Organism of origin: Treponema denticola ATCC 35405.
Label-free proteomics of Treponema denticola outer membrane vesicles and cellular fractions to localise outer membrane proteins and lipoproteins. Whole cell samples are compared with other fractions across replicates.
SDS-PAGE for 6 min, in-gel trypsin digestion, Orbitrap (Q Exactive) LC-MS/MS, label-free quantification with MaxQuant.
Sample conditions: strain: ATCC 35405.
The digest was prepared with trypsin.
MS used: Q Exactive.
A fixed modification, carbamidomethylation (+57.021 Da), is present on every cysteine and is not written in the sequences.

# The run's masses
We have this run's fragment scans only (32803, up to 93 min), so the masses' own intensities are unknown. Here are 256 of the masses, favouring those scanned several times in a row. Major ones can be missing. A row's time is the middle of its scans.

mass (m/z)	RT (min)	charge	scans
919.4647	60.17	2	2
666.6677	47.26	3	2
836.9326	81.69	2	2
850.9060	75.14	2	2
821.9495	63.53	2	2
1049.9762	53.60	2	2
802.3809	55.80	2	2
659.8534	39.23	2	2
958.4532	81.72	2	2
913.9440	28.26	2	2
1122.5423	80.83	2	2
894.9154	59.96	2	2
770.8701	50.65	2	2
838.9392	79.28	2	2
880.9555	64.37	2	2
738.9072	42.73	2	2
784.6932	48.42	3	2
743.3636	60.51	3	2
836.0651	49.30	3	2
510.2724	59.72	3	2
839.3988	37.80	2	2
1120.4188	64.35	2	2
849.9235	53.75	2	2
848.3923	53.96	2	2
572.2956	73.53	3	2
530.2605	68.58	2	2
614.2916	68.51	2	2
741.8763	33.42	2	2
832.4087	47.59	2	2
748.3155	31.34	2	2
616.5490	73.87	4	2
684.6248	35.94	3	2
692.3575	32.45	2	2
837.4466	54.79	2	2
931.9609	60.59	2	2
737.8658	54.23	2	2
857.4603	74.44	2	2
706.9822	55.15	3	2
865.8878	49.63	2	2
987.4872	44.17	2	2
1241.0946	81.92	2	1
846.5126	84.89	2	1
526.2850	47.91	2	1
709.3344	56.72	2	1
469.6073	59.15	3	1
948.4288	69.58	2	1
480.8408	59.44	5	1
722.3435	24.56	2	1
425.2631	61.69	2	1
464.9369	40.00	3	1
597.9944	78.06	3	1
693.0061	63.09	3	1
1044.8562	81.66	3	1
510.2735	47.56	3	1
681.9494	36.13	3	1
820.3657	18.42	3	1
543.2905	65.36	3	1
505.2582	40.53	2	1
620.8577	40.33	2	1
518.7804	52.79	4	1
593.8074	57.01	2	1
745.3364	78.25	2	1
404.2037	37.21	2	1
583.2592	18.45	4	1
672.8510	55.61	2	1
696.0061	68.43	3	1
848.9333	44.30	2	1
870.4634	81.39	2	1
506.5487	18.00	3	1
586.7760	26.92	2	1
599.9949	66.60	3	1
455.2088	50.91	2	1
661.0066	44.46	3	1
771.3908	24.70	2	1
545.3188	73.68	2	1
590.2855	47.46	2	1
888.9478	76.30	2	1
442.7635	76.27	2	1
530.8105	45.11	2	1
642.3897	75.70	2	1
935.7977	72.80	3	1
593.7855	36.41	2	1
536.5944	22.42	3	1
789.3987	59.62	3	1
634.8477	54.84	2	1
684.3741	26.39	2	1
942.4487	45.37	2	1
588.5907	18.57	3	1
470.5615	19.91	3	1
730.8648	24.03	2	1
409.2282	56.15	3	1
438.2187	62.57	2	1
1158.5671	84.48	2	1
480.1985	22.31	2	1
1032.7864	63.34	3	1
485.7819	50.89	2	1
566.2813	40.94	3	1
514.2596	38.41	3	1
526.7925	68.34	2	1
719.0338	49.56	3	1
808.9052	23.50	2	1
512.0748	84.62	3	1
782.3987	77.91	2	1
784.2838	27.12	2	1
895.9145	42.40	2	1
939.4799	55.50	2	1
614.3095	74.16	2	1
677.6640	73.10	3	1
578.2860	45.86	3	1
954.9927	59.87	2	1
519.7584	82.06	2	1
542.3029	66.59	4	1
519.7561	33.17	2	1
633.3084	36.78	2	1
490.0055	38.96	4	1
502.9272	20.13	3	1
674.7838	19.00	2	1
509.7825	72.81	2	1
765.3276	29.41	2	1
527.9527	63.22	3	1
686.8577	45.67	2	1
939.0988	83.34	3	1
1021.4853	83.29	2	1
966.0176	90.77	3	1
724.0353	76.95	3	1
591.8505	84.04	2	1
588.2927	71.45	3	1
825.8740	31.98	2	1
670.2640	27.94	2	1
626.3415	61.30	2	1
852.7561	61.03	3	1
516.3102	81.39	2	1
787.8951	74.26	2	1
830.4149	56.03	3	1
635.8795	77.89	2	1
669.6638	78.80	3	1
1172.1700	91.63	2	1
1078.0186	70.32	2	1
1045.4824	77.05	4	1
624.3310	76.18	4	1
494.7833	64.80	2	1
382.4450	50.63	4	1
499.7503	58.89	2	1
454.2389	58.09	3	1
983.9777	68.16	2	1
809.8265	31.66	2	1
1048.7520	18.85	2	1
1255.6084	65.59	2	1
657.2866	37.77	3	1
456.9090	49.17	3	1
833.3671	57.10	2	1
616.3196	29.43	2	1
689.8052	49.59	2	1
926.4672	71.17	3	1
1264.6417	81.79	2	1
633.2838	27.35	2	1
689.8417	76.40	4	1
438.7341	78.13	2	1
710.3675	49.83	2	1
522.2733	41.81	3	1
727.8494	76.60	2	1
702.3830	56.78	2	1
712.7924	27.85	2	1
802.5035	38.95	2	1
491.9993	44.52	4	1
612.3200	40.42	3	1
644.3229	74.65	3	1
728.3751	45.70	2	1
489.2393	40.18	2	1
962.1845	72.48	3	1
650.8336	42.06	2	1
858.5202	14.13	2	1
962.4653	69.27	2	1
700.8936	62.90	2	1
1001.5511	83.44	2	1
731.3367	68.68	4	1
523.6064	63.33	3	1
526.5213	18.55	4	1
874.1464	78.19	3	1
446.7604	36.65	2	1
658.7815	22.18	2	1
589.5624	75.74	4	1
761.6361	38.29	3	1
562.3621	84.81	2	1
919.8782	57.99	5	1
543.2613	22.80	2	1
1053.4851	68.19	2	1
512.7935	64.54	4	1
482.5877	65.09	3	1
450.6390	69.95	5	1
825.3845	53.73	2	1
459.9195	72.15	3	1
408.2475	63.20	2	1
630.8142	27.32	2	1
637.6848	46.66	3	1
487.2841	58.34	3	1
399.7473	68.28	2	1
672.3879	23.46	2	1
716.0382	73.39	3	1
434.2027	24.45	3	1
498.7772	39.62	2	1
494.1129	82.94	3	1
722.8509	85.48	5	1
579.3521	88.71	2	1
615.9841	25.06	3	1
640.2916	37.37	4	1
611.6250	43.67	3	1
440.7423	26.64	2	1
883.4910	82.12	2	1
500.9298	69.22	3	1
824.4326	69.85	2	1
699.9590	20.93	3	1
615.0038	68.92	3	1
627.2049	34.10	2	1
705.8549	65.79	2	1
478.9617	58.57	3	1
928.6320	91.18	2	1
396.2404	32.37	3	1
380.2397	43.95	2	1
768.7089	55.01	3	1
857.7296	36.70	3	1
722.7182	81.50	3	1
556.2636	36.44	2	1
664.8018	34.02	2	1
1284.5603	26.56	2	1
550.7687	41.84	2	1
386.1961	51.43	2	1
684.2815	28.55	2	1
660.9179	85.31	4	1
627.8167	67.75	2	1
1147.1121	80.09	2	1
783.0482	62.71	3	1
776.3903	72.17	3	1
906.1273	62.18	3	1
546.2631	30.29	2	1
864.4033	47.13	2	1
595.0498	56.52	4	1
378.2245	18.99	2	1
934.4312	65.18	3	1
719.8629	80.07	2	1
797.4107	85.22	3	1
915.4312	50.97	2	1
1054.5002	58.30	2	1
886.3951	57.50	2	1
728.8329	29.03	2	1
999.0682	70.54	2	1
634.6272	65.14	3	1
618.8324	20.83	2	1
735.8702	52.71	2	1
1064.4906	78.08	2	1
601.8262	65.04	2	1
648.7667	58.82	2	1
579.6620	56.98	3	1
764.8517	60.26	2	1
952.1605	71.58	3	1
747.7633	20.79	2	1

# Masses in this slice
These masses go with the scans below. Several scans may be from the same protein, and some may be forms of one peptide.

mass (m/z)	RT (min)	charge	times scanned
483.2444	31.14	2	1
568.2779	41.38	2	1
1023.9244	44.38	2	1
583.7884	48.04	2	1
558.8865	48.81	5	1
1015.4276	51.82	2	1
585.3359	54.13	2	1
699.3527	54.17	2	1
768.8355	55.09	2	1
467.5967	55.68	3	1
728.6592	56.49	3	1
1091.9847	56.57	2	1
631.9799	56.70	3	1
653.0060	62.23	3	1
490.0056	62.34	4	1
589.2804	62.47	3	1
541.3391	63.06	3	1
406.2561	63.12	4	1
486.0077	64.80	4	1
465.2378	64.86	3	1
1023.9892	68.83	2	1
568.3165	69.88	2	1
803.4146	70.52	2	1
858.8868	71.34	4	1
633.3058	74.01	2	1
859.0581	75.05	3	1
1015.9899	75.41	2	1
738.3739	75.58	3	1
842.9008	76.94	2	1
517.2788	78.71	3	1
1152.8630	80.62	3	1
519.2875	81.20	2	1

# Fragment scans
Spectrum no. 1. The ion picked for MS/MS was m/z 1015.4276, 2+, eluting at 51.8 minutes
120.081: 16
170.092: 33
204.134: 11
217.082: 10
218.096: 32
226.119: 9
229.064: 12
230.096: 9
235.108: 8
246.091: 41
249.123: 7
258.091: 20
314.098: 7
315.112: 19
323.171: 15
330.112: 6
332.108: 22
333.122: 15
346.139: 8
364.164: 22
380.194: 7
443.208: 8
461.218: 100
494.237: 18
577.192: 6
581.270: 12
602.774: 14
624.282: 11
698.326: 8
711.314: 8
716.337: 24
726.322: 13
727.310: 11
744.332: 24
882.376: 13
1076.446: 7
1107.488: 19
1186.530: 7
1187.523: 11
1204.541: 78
Matches:
  NMSEDFTPPQGNSYPCGK isolated at M+1 [confident]
Source protein: AMP-binding protein (TDE_0040, Q73RP5)
Identified fragments:
120.081	immonium F
204.134	y2
217.082	internal-SE
218.096	a2
226.119	internal-PQ
229.064	b2-NH3
230.096	internal-PC-CO
246.091	b2
249.123	internal-FT
258.091	internal-PC
314.098	internal-SED-H2O
315.112	b3-H2O
323.171	internal-PPQ
332.108	internal-SED
333.122	b3
364.164	y3
380.194	internal-PPQG
443.208	y4-H2O
461.218	y4
494.237	internal-PPQGN
577.192	b5
581.270	internal-PPQGNS
602.774	y11++
624.282	y5
711.314	y6
882.376	y8
1107.488	y10
1186.530	y11-H2O
1187.523	y11-NH3
1204.541	y11

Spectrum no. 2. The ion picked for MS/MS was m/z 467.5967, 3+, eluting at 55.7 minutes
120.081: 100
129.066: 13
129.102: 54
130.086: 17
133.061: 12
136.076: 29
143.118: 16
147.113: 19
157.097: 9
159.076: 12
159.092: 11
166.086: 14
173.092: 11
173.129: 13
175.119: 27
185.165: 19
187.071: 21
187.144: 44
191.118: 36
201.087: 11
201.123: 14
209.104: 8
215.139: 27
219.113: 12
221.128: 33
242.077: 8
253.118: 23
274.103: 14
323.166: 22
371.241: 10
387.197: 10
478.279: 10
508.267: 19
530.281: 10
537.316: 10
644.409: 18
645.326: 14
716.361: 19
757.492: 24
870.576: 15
Matches:
  AGESGEIILRLDK [fairly confident]
Source protein: AMP-binding protein (TDE_0040, Q73RP5)
Identified fragments:
129.066	b2
129.102	y1-H2O
130.086	y1-NH3
147.113	y1
644.409	y5
757.492	y6
870.576	y7

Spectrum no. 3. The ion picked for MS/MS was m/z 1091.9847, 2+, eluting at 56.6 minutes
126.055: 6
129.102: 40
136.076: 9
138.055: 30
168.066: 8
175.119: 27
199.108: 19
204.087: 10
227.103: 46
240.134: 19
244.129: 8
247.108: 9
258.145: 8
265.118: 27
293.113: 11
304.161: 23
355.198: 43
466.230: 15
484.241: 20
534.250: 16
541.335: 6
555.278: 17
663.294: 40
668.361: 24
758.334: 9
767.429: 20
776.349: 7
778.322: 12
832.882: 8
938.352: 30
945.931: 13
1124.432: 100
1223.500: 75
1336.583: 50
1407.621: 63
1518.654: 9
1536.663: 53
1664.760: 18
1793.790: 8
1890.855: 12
Matches:
  EYPEKEALVWCDETEER [confident]
Source protein: AMP-binding protein (TDE_0040, Q73RP5)
Identified fragments:
136.076	immonium Y
175.119	y1
199.108	internal-PE-CO
227.103	internal-PE
240.134	internal-EK-H2O
258.145	internal-EK
265.118	a2
293.113	b2
304.161	y2
355.198	internal-PEK
484.241	internal-PEKE
534.250	y4
555.278	internal-PEKEA
663.294	y5
668.361	internal-PEKEAL
758.334	b6-H2O
776.349	b6
778.322	y6
832.882	y13++
938.352	y7
945.931	y15++
1124.432	y8
1223.500	y9
1336.583	y10
1407.621	y11
1518.654	y12-H2O
1536.663	y12
1664.760	y13
1793.790	y14
1890.855	y15

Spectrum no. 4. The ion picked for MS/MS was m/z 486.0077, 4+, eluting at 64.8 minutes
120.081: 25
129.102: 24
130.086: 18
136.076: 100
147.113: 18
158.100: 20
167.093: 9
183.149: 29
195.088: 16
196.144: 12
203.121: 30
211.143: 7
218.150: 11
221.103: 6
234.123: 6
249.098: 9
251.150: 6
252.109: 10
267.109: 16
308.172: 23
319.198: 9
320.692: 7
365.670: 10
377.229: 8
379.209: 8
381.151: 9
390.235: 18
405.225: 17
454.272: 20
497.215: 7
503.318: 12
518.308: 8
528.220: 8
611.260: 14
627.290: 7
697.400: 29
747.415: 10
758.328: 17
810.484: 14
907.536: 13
Matches:
  MVEHNFLYPLGHIATAK [confident]
Source protein: AMP-binding protein (TDE_0040, Q73RP5)
Identified fragments:
120.081	immonium F
129.102	y1-H2O
130.086	y1-NH3
136.076	immonium Y
147.113	y1
167.093	internal-GH-CO
183.149	internal-PL-CO
195.088	internal-GH
203.121	a2
211.143	internal-PL
218.150	y2
249.098	internal-EH-H2O
251.150	internal-HI
252.109	internal-HN
267.109	internal-EH
308.172	internal-LGH
319.198	y3
320.692	y6++
379.209	internal-GHIA
381.151	internal-EHN
390.235	y4
405.225	internal-PLGH
454.272	y9++
497.215	b4
503.318	y5
518.308	internal-PLGHI
528.220	internal-EHNF
611.260	b5
697.400	y7
758.328	b6
810.484	y8
907.536	y9

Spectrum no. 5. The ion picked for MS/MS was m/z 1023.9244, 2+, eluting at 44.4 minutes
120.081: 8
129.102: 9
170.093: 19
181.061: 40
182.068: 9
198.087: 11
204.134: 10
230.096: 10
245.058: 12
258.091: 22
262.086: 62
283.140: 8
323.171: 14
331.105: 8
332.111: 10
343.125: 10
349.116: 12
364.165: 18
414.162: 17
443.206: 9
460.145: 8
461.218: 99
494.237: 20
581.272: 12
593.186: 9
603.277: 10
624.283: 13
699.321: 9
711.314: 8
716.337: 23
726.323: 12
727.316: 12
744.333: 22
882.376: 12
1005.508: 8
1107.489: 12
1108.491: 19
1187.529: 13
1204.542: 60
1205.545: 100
Matches:
  NM[+15.9949]SEDFTPPQGNSYPCGK isolated at M+2 [confident]
Source protein: AMP-binding protein (TDE_0040, Q73RP5)
Identified fragments:
120.081	immonium F
129.102	y1-H2O
198.087	b2-CH4SO
204.134	y2
230.096	internal-PC-CO
245.058	b2-NH3
258.091	internal-PC
262.086	b2
283.140	internal-PQG
323.171	internal-PPQ
331.105	b3-H2O
332.111	internal-SED
349.116	b3
364.165	y3
414.162	b4-CH4SO
443.206	y4-H2O
460.145	b4-H2O
461.218	y4
494.237	internal-PPQGN
593.186	b5
624.283	y5
711.314	y6
882.376	y8
1107.489	y10
1108.491	y10 M+1
1204.542	y11
1205.545	y11 M+1

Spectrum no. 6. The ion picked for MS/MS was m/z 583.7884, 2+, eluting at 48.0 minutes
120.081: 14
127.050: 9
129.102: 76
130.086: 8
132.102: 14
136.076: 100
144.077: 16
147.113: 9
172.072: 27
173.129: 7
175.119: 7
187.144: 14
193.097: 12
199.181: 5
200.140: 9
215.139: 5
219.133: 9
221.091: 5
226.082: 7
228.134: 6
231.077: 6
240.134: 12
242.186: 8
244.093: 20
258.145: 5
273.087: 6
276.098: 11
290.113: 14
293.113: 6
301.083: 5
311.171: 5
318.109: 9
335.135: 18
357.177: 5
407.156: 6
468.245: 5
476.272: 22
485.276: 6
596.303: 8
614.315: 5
Matches:
  NGYENIKESL [confident]
Source protein: FeS assembly ATPase SufC (sufC, Q73PX9)
Identified fragments:
132.102	y1
136.076	immonium Y
144.077	a2
172.072	b2
219.133	y2
318.109	b3-NH3
335.135	b3
357.177	internal-ENI
407.156	internal-YEN
476.272	y4
485.276	internal-ENIK

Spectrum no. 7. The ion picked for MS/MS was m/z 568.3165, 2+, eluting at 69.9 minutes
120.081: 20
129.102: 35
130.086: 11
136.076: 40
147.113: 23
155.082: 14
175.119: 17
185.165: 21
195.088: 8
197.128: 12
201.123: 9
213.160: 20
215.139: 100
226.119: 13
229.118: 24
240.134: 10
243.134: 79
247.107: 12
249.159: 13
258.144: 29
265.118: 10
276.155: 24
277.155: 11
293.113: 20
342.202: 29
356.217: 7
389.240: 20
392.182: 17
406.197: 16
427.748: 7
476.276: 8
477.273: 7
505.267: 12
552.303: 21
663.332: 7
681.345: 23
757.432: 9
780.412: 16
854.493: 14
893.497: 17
Matches:
  LELVEYIEK [confident]
Source protein: FeS assembly ATPase SufC (sufC, Q73PX9)
Identified fragments:
129.102	y1-H2O
130.086	y1-NH3
136.076	immonium Y
147.113	y1
185.165	internal-LV-CO
201.123	internal-VE-CO
213.160	internal-LV
215.139	a2
229.118	internal-VE
243.134	b2
249.159	internal-YI-CO
258.144	y2-H2O
265.118	internal-EY-CO
276.155	y2
277.155	internal-YI
293.113	internal-EY
342.202	internal-ELV
356.217	b3
389.240	y3
392.182	internal-VEY
406.197	internal-EYI
505.267	internal-LVEY
552.303	y4
663.332	y5-H2O
681.345	y5
780.412	y6
893.497	y7

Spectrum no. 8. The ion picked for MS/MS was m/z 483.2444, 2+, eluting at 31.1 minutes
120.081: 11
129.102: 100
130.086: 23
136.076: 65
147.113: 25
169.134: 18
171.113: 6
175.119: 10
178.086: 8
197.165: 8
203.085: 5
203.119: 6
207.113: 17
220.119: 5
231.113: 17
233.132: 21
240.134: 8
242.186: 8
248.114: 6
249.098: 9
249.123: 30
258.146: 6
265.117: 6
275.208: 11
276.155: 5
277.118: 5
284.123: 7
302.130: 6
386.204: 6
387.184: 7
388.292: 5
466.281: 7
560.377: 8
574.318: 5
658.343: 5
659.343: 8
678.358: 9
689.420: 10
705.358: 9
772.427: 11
Matches:
  M[+15.9949]IMAVQEK [fairly confident]
  MIM[+15.9949]AVQEK [doubtful]
Source protein: AMP-binding protein (TDE_0040, Q73RP5)
Identified fragments, assuming the first:
129.102	y1-H2O
130.086	y1-NH3
147.113	y1
233.132	a2
258.146	y2-H2O
276.155	y2
386.204	y3-H2O
387.184	y3-NH3
574.318	y5
705.358	y6

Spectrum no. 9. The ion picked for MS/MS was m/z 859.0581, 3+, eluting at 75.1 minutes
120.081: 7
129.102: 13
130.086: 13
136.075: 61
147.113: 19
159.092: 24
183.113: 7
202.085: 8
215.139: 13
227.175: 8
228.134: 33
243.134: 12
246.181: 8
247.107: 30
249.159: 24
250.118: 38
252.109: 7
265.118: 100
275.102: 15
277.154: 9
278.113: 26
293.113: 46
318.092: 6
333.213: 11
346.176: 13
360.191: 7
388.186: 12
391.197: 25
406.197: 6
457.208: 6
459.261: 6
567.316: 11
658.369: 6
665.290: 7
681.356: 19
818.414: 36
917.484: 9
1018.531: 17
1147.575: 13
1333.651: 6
Matches:
  EYINYIESDDWETVHNSFSVK [confident]
Source protein: AMP-binding protein (TDE_0040, Q73RP5)
Identified fragments:
120.081	immonium F
129.102	y1-H2O
130.086	y1-NH3
136.075	immonium Y
147.113	y1
159.092	immonium W
215.139	internal-IE-CO
228.134	internal-IN
243.134	internal-IE
246.181	y2
249.159	internal-YI-CO
250.118	internal-NY-CO
252.109	internal-HN
265.118	a2
275.102	b2-H2O
277.154	internal-YI
278.113	internal-NY
293.113	b2
318.092	internal-SDD
333.213	y3
388.186	b3-H2O
391.197	internal-YIN
406.197	b3
567.316	y5
665.290	b5-H2O
681.356	y6
818.414	y7
917.484	y8
1018.531	y9
1147.575	y10
1333.651	y11

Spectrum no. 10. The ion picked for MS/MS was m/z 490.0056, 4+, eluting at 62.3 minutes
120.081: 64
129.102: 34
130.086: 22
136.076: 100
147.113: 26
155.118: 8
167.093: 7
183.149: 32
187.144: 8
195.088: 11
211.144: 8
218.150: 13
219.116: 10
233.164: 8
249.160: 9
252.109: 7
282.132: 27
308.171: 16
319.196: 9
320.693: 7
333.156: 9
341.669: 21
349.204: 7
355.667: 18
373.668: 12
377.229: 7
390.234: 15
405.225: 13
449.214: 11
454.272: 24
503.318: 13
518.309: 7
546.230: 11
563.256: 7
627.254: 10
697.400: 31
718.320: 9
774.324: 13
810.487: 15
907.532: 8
Against scan 4, the neutral mass is about 15.99 Da heavier. The peaks in common include that scan's y3, y4, y5, y6++, y7, y8, y9 and y9++. Shifted by that mass: scan 4's b5 to 627.254, b6 to 774.324.
Matches:
  M[+15.9949]VEHNFLYPLGHIATAK [confident]
Source protein: AMP-binding protein (TDE_0040, Q73RP5)
Identified fragments:
120.081	immonium F
129.102	y1-H2O
130.086	y1-NH3
136.076	immonium Y
147.113	y1
167.093	internal-GH-CO
183.149	internal-PL-CO
195.088	internal-GH
211.144	internal-PL
218.150	y2
219.116	a2
252.109	internal-HN
308.171	internal-LGH
319.196	y3
320.693	y6++
349.204	y7++
390.234	y4
405.225	internal-PLGH
449.214	b4-CH4SO
454.272	y9++
503.318	y5
518.309	internal-PLGHI
563.256	b5-CH4SO
627.254	b5
697.400	y7
774.324	b6
810.487	y8
907.532	y9

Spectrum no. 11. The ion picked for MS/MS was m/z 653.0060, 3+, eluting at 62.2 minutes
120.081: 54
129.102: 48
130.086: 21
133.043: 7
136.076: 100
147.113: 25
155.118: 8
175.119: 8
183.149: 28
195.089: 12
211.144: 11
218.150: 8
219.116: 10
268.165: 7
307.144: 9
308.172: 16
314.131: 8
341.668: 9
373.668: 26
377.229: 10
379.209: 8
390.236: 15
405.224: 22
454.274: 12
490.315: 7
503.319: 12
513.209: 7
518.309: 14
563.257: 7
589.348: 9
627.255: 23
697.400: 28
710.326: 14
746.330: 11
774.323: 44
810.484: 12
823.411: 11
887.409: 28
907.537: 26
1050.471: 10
The same neutral mass as scan 10, in a different charge state and at about the same time. Shared peaks include that scan's y1, y2, y4, y5, y7, y8, y9 and y9++.
Matches:
  M[+15.9949]VEHNFLYPLGHIATAK [confident]
Source protein: AMP-binding protein (TDE_0040, Q73RP5)
Identified fragments:
120.081	immonium F
129.102	y1-H2O
130.086	y1-NH3
136.076	immonium Y
147.113	y1
183.149	internal-PL-CO
195.089	internal-GH
211.144	internal-PL
218.150	y2
219.116	a2
268.165	internal-PLG
308.172	internal-LGH
314.131	b5++
379.209	internal-GHIA
390.236	y4
405.224	internal-PLGH
454.274	y9++
503.319	y5
513.209	b4
518.309	internal-PLGHI
563.257	b5-CH4SO
589.348	internal-PLGHIA
627.255	b5
697.400	y7
710.326	b6-CH4SO
746.330	a6
774.323	b6
810.484	y8
823.411	b7-CH4SO
887.409	b7
907.537	y9
1050.471	b8

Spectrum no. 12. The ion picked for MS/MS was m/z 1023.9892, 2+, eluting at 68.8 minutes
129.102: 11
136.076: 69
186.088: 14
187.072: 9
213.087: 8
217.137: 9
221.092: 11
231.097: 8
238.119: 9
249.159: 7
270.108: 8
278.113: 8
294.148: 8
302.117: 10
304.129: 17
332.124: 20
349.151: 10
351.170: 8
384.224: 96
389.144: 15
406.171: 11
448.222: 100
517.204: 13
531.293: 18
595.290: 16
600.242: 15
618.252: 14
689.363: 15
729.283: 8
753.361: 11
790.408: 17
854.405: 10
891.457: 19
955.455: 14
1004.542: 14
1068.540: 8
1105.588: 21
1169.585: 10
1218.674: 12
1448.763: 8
Matches:
  EGYGQTELTLTTGTFPGM[+15.9949]K [confident]
Source protein: AMP-binding protein (TDE_0040, Q73RP5)
Identified fragments:
129.102	y1-H2O
136.076	immonium Y
186.088	internal-GQ
187.072	b2
213.087	internal-TE-H2O
221.092	internal-GY
231.097	internal-TE
278.113	internal-GYG
294.148	y2
302.117	internal-PGM[+15.9949]
332.124	b3-H2O
349.151	internal-YGQ
351.170	y3
384.224	y4-CH4SO
389.144	b4-H2O
406.171	internal-GYGQ
448.222	y4
517.204	b5-H2O
531.293	y5-CH4SO
595.290	y5
618.252	b6-H2O
689.363	y7-CH4SO
753.361	y7
790.408	y8-CH4SO
854.405	y8
891.457	y9-CH4SO
955.455	y9
1004.542	y10-CH4SO
1068.540	y10
1105.588	y11-CH4SO
1169.585	y11
1218.674	y12-CH4SO
1448.763	y14-CH4SO

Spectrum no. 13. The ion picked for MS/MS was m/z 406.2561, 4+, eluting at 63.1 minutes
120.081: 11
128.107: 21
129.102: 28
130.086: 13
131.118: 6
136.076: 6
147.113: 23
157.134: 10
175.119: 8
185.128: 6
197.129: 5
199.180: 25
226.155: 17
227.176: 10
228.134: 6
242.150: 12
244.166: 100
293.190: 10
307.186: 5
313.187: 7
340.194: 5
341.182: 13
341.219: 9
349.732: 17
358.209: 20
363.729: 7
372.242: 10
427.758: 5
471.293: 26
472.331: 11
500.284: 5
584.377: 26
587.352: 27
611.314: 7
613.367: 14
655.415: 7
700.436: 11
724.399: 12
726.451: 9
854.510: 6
Matches:
  KKNEILQLAILNPK [confident]
Source protein: FeS assembly ATPase SufC (sufC, Q73PX9)
Identified fragments:
129.102	b2++
130.086	y1-NH3
147.113	y1
157.134	internal-LA-CO
185.128	internal-LA
199.180	internal-IL-CO
226.155	y2-H2O
227.176	internal-IL
228.134	internal-LN
242.150	internal-LQ
244.166	y2
307.186	b5++
313.187	internal-QLA
341.182	y3-NH3
341.219	internal-ILN
358.209	y3
363.729	b6++
427.758	b7++
471.293	y4
500.284	b4
584.377	y5
613.367	b5
655.415	y6
726.451	b6
854.510	b7

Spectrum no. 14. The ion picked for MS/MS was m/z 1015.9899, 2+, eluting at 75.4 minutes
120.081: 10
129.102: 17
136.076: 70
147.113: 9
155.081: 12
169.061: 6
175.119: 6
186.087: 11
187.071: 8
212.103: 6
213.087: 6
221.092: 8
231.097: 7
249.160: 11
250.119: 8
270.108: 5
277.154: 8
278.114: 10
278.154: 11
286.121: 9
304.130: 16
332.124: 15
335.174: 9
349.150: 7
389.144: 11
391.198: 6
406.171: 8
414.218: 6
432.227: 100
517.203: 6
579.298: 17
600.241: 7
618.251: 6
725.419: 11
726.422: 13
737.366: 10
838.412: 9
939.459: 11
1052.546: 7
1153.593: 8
Compared with scan 12, this peptide measures about 16.00 Da lighter. The peaks in common include scan 12's b2. Moved by the same mass: scan 12's y2 to 278.154, y3 to 335.174, y4 to 432.227, y5 to 579.298, y7 to 737.366.
Matches:
  EGYGQTELTLTTGTFPGMK [confident]
Source protein: AMP-binding protein (TDE_0040, Q73RP5)
Identified fragments:
120.081	immonium F
129.102	y1-H2O
136.076	immonium Y
147.113	y1
155.081	internal-PG
169.061	b2-H2O
186.087	internal-GQ
187.071	b2
213.087	internal-TE-H2O
221.092	internal-GY
231.097	internal-TE
278.114	internal-GYG
278.154	y2
286.121	internal-PGM
332.124	b3-H2O
335.174	y3
349.150	internal-YGQ
389.144	b4-H2O
406.171	internal-GYGQ
414.218	y4-H2O
432.227	y4
517.203	b5-H2O
579.298	y5
618.251	b6-H2O
737.366	y7
838.412	y8
939.459	y9
1052.546	y10
1153.593	y11

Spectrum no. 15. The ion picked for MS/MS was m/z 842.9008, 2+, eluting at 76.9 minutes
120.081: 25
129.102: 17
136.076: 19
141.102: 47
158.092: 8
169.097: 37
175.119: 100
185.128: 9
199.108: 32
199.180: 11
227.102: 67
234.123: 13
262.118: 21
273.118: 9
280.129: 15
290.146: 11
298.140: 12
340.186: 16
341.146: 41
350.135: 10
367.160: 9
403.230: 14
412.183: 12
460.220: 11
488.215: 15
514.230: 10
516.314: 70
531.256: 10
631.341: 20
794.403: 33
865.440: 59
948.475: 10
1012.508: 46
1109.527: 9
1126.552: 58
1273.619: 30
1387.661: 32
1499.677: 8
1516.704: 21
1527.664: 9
Matches:
  APENFNFAYDIIDR [confident]
Source protein: AMP-binding protein (TDE_0040, Q73RP5)
Identified fragments:
120.081	immonium F
136.076	immonium Y
141.102	a2
158.092	y1-NH3
169.097	b2
175.119	y1
199.108	internal-PE-CO
227.102	internal-PE
234.123	internal-NF-CO
262.118	internal-NF
273.118	y2-NH3
280.129	b3-H2O
290.146	y2
298.140	b3
341.146	internal-PEN
350.135	internal-AYD
403.230	y3
412.183	b4
488.215	internal-PENF
516.314	y4
631.341	y5
794.403	y6
865.440	y7
1012.508	y8
1109.527	y9-NH3
1126.552	y9
1273.619	y10
1387.661	y11
1499.677	y12-NH3
1516.704	y12

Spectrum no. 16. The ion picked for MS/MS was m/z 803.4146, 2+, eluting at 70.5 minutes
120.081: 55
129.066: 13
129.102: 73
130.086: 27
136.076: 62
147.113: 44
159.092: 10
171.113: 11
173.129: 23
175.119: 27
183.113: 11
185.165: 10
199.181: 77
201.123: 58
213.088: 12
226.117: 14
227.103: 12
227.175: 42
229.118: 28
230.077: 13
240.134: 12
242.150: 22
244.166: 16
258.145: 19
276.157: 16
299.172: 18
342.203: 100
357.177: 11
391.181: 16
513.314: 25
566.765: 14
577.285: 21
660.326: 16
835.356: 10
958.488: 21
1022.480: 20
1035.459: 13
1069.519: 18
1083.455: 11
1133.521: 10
Matches:
  LLDIQGLQM[+15.9949]SVDEK isolated at M+1 [confident]
Source protein: FeS assembly ATPase SufC (sufC, Q73PX9)
Identified fragments:
129.102	y1-H2O
130.086	y1-NH3
147.113	y1
171.113	internal-GL
199.181	a2
201.123	internal-LD-CO
227.175	b2
229.118	internal-LD
242.150	internal-IQ
258.145	y2-H2O
276.157	y2
299.172	internal-IQG
342.203	b3
357.177	internal-DIQ
391.181	y3
566.765	y10-H2O++
577.285	y5
835.356	y7-NH3
958.488	y9-CH4SO
1022.480	y9
1133.521	y10-NH3

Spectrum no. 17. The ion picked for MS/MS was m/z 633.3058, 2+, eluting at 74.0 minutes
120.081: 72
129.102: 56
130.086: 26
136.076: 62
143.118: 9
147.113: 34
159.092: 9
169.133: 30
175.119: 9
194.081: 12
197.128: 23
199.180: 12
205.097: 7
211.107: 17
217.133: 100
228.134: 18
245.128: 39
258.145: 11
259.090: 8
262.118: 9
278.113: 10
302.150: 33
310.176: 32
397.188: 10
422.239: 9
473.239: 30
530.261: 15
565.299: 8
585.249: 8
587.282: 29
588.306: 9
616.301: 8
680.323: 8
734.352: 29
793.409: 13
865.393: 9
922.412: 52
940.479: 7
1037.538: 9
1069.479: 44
Matches:
  VPFGMFGGYYK [confident]
Source protein: AMP-binding protein (TDE_0040, Q73RP5)
Identified fragments:
120.081	immonium F
129.102	y1-H2O
130.086	y1-NH3
136.076	immonium Y
147.113	y1
169.133	a2
197.128	b2
205.097	internal-FG
217.133	internal-PF-CO
245.128	internal-PF
262.118	internal-FGG
278.113	internal-GGY
302.150	internal-PFG
310.176	y2
473.239	y3
530.261	y4
587.282	y5
734.352	y6
865.393	y7
922.412	y8
1069.479	y9

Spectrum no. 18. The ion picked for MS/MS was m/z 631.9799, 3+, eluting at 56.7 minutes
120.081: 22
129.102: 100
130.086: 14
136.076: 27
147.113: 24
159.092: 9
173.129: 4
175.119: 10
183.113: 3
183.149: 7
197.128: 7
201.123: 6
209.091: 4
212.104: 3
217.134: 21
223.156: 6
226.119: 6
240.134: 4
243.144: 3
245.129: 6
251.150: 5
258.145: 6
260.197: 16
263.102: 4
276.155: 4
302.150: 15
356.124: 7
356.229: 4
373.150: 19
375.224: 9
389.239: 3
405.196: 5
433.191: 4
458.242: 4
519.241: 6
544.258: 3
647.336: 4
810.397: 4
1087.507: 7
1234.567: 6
Matches:
  KVPFGMFGGYYKNEEK [confident]
Source protein: AMP-binding protein (TDE_0040, Q73RP5)
Identified fragments:
120.081	immonium F
129.102	y1-H2O
130.086	y1-NH3
136.076	immonium Y
147.113	y1
258.145	y2-H2O
276.155	y2
302.150	internal-PFG
405.196	y3
433.191	internal-PFGM
519.241	y4
544.258	y9++
647.336	y5
810.397	y6
1087.507	y9
1234.567	y10

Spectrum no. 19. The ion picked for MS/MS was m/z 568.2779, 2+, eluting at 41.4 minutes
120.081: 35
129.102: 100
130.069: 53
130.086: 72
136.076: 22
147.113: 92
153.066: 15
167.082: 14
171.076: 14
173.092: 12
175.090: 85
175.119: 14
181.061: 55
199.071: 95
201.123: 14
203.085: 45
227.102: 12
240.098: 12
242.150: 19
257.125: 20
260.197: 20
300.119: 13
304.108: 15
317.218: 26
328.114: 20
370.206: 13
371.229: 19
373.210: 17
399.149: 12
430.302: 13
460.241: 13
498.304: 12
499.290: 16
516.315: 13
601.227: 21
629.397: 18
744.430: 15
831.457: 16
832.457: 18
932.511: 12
Matches: unknown

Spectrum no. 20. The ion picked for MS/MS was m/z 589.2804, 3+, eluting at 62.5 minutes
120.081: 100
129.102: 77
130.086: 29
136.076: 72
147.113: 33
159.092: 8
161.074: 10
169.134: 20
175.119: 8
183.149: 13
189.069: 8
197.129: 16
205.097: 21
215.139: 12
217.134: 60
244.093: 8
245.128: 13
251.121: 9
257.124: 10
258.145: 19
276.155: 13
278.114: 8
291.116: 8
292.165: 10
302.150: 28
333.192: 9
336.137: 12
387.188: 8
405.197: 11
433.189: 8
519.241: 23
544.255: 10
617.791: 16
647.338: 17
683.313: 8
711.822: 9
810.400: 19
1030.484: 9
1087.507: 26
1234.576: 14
Compared with scan 18, this peptide measures about 128.10 Da lighter. Recurring here: that scan's y2, y3, y4, y5, y6, y9, y9++ and y10.
Matches:
  VPFGMFGGYYKNEEK [confident]
Source protein: AMP-binding protein (TDE_0040, Q73RP5)
Identified fragments:
120.081	immonium F
129.102	y1-H2O
130.086	y1-NH3
136.076	immonium Y
147.113	y1
161.074	internal-GM-CO
169.134	a2
189.069	internal-GM
197.129	b2
205.097	internal-FG
217.134	internal-PF-CO
244.093	internal-NE
245.128	internal-PF
251.121	y4-H2O++
258.145	y2-H2O
276.155	y2
278.114	internal-GGY
292.165	internal-YK
302.150	internal-PFG
336.137	internal-FGM
387.188	y3-H2O
405.197	y3
433.189	internal-PFGM
519.241	y4
544.255	y9++
617.791	y10++
647.338	y5
683.313	y11++
711.822	y12++
810.400	y6
1030.484	y8
1087.507	y9
1234.576	y10

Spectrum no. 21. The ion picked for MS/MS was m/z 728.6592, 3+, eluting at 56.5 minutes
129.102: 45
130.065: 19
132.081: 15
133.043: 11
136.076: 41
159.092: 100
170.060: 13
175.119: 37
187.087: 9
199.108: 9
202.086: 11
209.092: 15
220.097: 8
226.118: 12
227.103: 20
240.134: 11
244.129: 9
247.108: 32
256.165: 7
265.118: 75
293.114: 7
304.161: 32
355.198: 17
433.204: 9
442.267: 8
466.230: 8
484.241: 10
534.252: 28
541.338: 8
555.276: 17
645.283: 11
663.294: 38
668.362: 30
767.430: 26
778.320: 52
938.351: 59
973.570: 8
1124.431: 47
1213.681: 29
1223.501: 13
Matches:
  EYPEKEALVWCDETEER isolated at M+1 [confident]
Source protein: AMP-binding protein (TDE_0040, Q73RP5)
Identified fragments:
133.043	immonium C(cam)
136.076	immonium Y
159.092	immonium W
175.119	y1
199.108	internal-PE-CO
209.092	internal-PE-H2O
227.103	internal-PE
265.118	a2
293.114	b2
304.161	y2
355.198	internal-PEK
433.204	y3
442.267	internal-KEAL
484.241	internal-PEKE
534.252	y4
555.276	internal-PEKEA
645.283	y5-H2O
663.294	y5
668.362	internal-PEKEAL
778.320	y6
938.351	y7
1124.431	y8
1223.501	y9

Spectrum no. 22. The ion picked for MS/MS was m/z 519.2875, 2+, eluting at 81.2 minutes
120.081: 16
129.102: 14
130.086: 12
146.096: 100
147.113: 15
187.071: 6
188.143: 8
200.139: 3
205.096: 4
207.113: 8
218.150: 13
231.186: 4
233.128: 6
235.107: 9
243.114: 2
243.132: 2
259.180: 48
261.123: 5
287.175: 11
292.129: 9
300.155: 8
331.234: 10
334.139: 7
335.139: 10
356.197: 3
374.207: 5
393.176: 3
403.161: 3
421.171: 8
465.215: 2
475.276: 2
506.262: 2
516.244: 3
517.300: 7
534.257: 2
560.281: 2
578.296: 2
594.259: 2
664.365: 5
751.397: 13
Matches:
  [+26.0157]-IFSFGELAK [fairly confident]
Source protein: AMP-binding protein (TDE_0040, Q73RP5)
Identified fragments:
120.081	immonium F
129.102	y1-H2O
130.086	y1-NH3
147.113	y1
187.071	internal-GE
200.139	y2-H2O
205.096	internal-FG
207.113	internal-FS-CO
218.150	y2
235.107	internal-FS
243.132	internal-EL
259.180	a2
287.175	b2
292.129	internal-SFG
300.155	internal-GEL
331.234	y3
334.139	internal-FGE
356.197	b3-H2O
374.207	b3
421.171	internal-SFGE
517.300	y5
560.281	b5-H2O
578.296	b5
664.365	y6
751.397	y7

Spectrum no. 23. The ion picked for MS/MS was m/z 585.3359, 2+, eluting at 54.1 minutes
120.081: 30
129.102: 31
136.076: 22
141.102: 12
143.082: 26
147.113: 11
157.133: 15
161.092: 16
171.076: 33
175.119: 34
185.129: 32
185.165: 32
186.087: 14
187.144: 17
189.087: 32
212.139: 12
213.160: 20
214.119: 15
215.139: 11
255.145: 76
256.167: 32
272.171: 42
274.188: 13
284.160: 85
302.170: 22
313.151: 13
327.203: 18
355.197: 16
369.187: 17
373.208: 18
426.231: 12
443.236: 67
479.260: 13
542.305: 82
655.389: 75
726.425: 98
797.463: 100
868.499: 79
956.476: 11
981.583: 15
Matches:
  STLAAAIVGNPR [confident]
Source protein: FeS assembly ATPase SufC (sufC, Q73PX9)
Identified fragments:
143.082	internal-AA
157.133	internal-LA-CO
161.092	a2
171.076	b2-H2O
175.119	y1
185.129	internal-LA
185.165	internal-IV-CO
187.144	internal-TL-CO
189.087	b2
213.160	internal-IV
214.119	internal-AAA
215.139	internal-TL
255.145	y2-NH3
256.167	internal-LAA
272.171	y2
284.160	b3-H2O
302.170	b3
327.203	internal-LAAA
355.197	b4-H2O
369.187	y3-NH3
373.208	b4
426.231	b5-H2O
443.236	y4
542.305	y5
655.389	y6
726.425	y7
797.463	y8
868.499	y9
981.583	y10

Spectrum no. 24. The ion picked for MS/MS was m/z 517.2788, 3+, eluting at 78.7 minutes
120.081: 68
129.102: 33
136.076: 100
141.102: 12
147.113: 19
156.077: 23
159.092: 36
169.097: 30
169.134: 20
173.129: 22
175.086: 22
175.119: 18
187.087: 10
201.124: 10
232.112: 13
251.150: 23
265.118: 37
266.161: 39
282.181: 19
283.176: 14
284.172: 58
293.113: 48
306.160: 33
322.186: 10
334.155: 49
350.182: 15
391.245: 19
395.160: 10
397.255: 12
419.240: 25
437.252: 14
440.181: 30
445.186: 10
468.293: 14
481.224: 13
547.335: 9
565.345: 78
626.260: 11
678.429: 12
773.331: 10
Matches:
  YEFWFVLPALHK [confident]
Source protein: AMP-binding protein (TDE_0040, Q73RP5)
Identified fragments:
120.081	immonium F
129.102	y1-H2O
136.076	immonium Y
141.102	internal-PA-CO
147.113	y1
159.092	immonium W
169.097	internal-PA
251.150	internal-LH
265.118	a2
266.161	y2-H2O
282.181	internal-LPA
283.176	y5++
284.172	y2
293.113	b2
306.160	internal-FW-CO
322.186	internal-ALH
334.155	internal-FW
397.255	y3
419.240	internal-PALH
440.181	b3
468.293	y4
481.224	internal-FWF
565.345	y5
626.260	b4
678.429	y6
773.331	b5

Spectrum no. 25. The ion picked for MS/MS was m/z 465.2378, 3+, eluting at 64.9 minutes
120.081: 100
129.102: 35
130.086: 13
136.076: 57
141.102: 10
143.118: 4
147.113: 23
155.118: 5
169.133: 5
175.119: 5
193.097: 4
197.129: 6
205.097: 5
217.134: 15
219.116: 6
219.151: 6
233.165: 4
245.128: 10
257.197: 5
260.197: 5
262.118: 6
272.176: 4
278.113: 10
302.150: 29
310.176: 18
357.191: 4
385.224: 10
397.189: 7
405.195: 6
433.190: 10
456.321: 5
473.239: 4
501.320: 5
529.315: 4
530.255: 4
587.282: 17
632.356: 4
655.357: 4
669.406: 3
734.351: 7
Relative to scan 17, the neutral mass is about 128.09 Da heavier. Recurring here: that scan's y1, y2, y3, y5 and y6.
Matches:
  KVPFGMFGGYYK [confident]
Source protein: AMP-binding protein (TDE_0040, Q73RP5)
Identified fragments:
120.081	immonium F
129.102	y1-H2O
130.086	y1-NH3
136.076	immonium Y
147.113	y1
169.133	internal-VP-CO
197.129	internal-VP
205.097	internal-FG
217.134	internal-PF-CO
245.128	internal-PF
262.118	internal-FGG
278.113	internal-GGY
302.150	internal-PFG
310.176	y2
433.190	internal-PFGM
473.239	y3
501.320	a5
529.315	b5
587.282	y5
734.351	y6

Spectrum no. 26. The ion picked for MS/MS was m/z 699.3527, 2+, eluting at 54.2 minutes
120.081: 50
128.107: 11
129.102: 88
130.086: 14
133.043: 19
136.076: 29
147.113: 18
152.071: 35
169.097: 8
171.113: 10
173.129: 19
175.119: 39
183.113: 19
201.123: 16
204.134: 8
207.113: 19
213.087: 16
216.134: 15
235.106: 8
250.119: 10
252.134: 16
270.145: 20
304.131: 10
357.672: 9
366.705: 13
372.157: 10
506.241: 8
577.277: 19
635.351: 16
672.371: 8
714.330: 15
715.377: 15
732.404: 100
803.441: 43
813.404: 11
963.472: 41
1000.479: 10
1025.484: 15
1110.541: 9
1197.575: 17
Matches:
  VTSFCAPPTVYR [fairly confident]
Source protein: AMP-binding protein (TDE_0040, Q73RP5)
Identified fragments:
120.081	immonium F
133.043	immonium C(cam)
136.076	immonium Y
169.097	internal-AP
173.129	a2
175.119	y1
183.113	b2-H2O
201.123	b2
207.113	internal-SF-CO
235.106	internal-SF
270.145	b3-H2O
366.705	y6++
635.351	y5
715.377	y6-NH3
732.404	y6
803.441	y7
963.472	y8
1110.541	y9
1197.575	y10

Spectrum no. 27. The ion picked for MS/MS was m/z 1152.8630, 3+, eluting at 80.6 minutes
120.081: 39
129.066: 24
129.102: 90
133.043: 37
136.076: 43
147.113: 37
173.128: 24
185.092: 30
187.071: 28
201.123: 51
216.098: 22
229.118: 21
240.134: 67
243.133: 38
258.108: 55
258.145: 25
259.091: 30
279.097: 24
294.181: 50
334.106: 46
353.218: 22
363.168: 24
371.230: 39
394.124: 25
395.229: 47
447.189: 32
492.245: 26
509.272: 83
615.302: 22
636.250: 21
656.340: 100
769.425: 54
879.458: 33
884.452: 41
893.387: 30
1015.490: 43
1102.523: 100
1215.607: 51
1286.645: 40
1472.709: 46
Matches:
  EKIEDYDLSSLEECTTAGEALSMDIFNTFK [confident]
Source protein: AMP-binding protein (TDE_0040, Q73RP5)
Identified fragments:
120.081	immonium F
129.066	internal-AG
129.102	y1-H2O
133.043	immonium C(cam)
136.076	immonium Y
147.113	y1
173.128	internal-LS-CO
187.071	internal-GE
201.123	internal-LS
216.098	internal-NT
229.118	internal-DL
240.134	b2-H2O
243.133	internal-IE
258.108	internal-AGE
258.145	b2
259.091	internal-EE
279.097	internal-DY
294.181	y2
334.106	internal-SMD
353.218	b3-H2O
363.168	internal-FNT
371.230	b3
394.124	internal-DYD
395.229	y3
447.189	internal-LSMD
492.245	y4-NH3
509.272	y4
615.302	b5
656.340	y5
769.425	y6
884.452	y7
893.387	b7
1015.490	y8
1102.523	y9
1215.607	y10
1286.645	y11
1472.709	y13

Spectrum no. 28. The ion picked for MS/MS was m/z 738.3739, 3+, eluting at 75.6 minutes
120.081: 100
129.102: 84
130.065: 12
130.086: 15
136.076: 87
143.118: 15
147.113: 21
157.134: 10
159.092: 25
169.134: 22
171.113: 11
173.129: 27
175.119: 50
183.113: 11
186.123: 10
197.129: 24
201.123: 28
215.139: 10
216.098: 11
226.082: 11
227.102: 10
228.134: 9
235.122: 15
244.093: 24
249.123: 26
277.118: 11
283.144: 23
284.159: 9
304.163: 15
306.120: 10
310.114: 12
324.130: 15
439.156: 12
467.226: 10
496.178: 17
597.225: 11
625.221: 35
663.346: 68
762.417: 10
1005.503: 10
Matches:
  GKIYFEDELINEVPVYER [fairly confident]
Source protein: FeS assembly ATPase SufC (sufC, Q73PX9)
Identified fragments:
120.081	immonium F
136.076	immonium Y
175.119	y1
186.123	b2
304.163	y2
467.226	y3
663.346	y5
762.417	y6
1005.503	y8

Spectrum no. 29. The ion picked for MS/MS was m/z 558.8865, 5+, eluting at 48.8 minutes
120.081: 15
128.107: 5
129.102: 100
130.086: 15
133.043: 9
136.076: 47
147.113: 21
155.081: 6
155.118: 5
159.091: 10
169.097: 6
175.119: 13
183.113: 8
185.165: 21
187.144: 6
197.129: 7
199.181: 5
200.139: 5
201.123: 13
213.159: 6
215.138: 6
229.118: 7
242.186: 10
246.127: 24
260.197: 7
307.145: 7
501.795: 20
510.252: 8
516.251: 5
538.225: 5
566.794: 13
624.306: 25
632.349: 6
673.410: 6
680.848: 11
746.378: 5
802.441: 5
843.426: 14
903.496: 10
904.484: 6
Matches:
  IKPGSM[+15.9949]GKPAPGYEIDIIRPDGSSCK isolated at M+1 [leaning]
  IKPGSMGKPAP[+15.9949]GYEIDIIRPDGSSCK isolated at M+1 [doubtful]
  IKP[+15.9949]GSMGKPAPGYEIDIIRPDGSSCK isolated at M+1 [doubtful]
Source protein: AMP-binding protein (TDE_0040, Q73RP5)
Identified fragments, assuming the first:
129.102	y1-H2O
130.086	y1-NH3
133.043	immonium C(cam)
136.076	immonium Y
147.113	y1
242.186	b2
307.145	y2
510.252	y9++
538.225	y5
566.794	y10++
624.306	y11++
680.848	y12++

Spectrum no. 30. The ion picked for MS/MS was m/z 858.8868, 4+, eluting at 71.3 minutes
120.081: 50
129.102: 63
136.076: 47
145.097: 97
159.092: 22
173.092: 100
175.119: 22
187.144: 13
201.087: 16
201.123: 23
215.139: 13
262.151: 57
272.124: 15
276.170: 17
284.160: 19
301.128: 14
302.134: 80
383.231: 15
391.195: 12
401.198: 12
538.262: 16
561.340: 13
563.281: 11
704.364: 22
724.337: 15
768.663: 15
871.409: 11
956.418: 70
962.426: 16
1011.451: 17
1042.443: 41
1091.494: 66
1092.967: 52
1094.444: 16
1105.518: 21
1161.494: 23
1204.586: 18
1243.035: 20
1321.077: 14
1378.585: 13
Matches:
  TAEVFKDGVYHTGDAAYRDEDGYFWFESR isolated at M+1 [confident]
Source protein: AMP-binding protein (TDE_0040, Q73RP5)
Identified fragments:
120.081	immonium F
136.076	immonium Y
145.097	a2
159.092	immonium W
173.092	b2
175.119	y1
201.087	internal-AE
262.151	y2
272.124	internal-DGV
276.170	internal-FK
301.128	internal-YH
302.134	b3
391.195	y3
538.262	y4
724.337	y5
871.409	y6
956.418	y15++
1042.443	y17++
1091.494	y8
1092.967	y18++
1161.494	y19++
1243.035	y20++
1321.077	y22++
1378.585	y23++

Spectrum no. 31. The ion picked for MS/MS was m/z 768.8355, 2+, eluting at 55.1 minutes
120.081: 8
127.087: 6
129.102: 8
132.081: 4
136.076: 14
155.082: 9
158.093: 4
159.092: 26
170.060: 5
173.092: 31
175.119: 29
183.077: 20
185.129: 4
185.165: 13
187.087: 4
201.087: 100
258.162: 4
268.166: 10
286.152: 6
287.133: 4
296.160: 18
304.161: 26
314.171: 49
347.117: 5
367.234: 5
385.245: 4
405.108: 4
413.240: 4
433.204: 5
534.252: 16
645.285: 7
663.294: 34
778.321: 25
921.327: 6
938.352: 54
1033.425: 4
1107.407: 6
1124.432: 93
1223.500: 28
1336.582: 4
Against scan 3, this peptide measures about 646.30 Da lighter. Shared peaks include scan 3's y2, y4, y5, y6, y7, y8, y9 and y10.
Matches:
  EALVWCDETEER [confident]
Source protein: AMP-binding protein (TDE_0040, Q73RP5)
Identified fragments:
158.093	y1-NH3
159.092	immonium W
173.092	a2
175.119	y1
183.077	b2-H2O
185.129	internal-AL
201.087	b2
286.152	y2-H2O
287.133	y2-NH3
296.160	b3-H2O
304.161	y2
314.171	b3
347.117	internal-WC
385.245	a4
405.108	internal-CDE
413.240	b4
433.204	y3
534.252	y4
645.285	y5-H2O
663.294	y5
778.321	y6
921.327	y7-NH3
938.352	y7
1107.407	y8-NH3
1124.432	y8
1223.500	y9
1336.582	y10

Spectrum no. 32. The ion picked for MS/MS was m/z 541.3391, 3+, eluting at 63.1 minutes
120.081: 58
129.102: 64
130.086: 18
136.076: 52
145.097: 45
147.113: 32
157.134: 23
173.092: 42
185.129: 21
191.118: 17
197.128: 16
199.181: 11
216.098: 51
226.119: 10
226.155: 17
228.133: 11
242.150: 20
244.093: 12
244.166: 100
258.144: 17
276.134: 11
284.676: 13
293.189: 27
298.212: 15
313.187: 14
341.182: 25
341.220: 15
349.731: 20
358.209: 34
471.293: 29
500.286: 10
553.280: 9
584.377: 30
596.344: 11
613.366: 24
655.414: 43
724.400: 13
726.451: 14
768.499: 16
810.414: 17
The same neutral mass as scan 13, at another charge and at about the same time. The peaks in common include that scan's b5, b6, y1, y2, y3, y4, y5 and y6.
Matches:
  KKNEILQLAILNPK [confident]
Source protein: FeS assembly ATPase SufC (sufC, Q73PX9)
Identified fragments:
129.102	b2++
130.086	y1-NH3
147.113	y1
157.134	internal-LA-CO
185.129	internal-LA
216.098	internal-NE-CO
226.155	y2-H2O
228.133	internal-LN
242.150	internal-LQ
244.093	internal-NE
244.166	y2
298.212	internal-LAI
313.187	internal-QLA
341.182	y3-NH3
341.220	internal-ILN
358.209	y3
471.293	y4
500.286	b4
584.377	y5
596.344	b5-NH3
613.366	b5
655.414	y6
726.451	b6
768.499	y7

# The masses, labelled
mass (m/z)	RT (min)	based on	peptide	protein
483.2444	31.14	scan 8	M[+15.9949]IMAVQEK (site uncertain)	AMP-binding protein (Q73RP5)
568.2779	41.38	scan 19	unknown	-
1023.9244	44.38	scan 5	NM[+15.9949]SEDFTPPQGNSYPCGK isolated at M+2	AMP-binding protein (Q73RP5)
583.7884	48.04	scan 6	NGYENIKESL	sufC
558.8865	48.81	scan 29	IKPGSM[+15.9949]GKPAPGYEIDIIRPDGSSCK isolated at M+1 (site uncertain)	AMP-binding protein (Q73RP5)
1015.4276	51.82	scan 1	NMSEDFTPPQGNSYPCGK isolated at M+1	AMP-binding protein (Q73RP5)
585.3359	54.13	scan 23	STLAAAIVGNPR	sufC
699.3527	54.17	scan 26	VTSFCAPPTVYR	AMP-binding protein (Q73RP5)
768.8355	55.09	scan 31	EALVWCDETEER	AMP-binding protein (Q73RP5)
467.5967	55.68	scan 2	AGESGEIILRLDK	AMP-binding protein (Q73RP5)
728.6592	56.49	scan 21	EYPEKEALVWCDETEER isolated at M+1	AMP-binding protein (Q73RP5)
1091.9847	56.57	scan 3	EYPEKEALVWCDETEER	AMP-binding protein (Q73RP5)
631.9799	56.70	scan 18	KVPFGMFGGYYKNEEK	AMP-binding protein (Q73RP5)
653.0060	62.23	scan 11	M[+15.9949]VEHNFLYPLGHIATAK	AMP-binding protein (Q73RP5)
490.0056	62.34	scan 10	M[+15.9949]VEHNFLYPLGHIATAK	AMP-binding protein (Q73RP5)
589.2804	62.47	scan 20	VPFGMFGGYYKNEEK	AMP-binding protein (Q73RP5)
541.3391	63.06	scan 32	KKNEILQLAILNPK	sufC
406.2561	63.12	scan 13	KKNEILQLAILNPK	sufC
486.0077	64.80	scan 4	MVEHNFLYPLGHIATAK	AMP-binding protein (Q73RP5)
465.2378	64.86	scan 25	KVPFGMFGGYYK	AMP-binding protein (Q73RP5)
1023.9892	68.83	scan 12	EGYGQTELTLTTGTFPGM[+15.9949]K	AMP-binding protein (Q73RP5)
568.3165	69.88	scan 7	LELVEYIEK	sufC
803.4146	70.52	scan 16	LLDIQGLQM[+15.9949]SVDEK isolated at M+1	sufC
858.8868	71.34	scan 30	TAEVFKDGVYHTGDAAYRDEDGYFWFESR isolated at M+1	AMP-binding protein (Q73RP5)
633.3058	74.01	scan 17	VPFGMFGGYYK	AMP-binding protein (Q73RP5)
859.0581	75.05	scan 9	EYINYIESDDWETVHNSFSVK	AMP-binding protein (Q73RP5)
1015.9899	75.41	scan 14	EGYGQTELTLTTGTFPGMK	AMP-binding protein (Q73RP5)
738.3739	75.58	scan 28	GKIYFEDELINEVPVYER	sufC
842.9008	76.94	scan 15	APENFNFAYDIIDR	AMP-binding protein (Q73RP5)
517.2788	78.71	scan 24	YEFWFVLPALHK	AMP-binding protein (Q73RP5)
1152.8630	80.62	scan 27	EKIEDYDLSSLEECTTAGEALSMDIFNTFK	AMP-binding protein (Q73RP5)
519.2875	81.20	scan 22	[+26.0157]-IFSFGELAK	AMP-binding protein (Q73RP5)

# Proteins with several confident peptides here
- Scans 1, 2, 3, 4, 5, 8, 9, 10, 11, 12, 14, 15, 17, 18, 20, 21, 22, 24, 25, 26, 27, 29, 30 and 31: 19 peptides of AMP-binding protein (TDE_0040, Q73RP5). These scans cover residues 5-39, 43-68, 96-107, 135-142, 180-197, 214-230, 289-300, 305-334 and 343-445 of its 550 residues.
- Scans 6, 7, 13, 16, 23, 28 and 32: 6 peptides of FeS assembly ATPase SufC (sufC, Q73PX9). These scans cover residues 3-16, 43-54, 60-77, 150-163 and 228-246 of its 246 residues.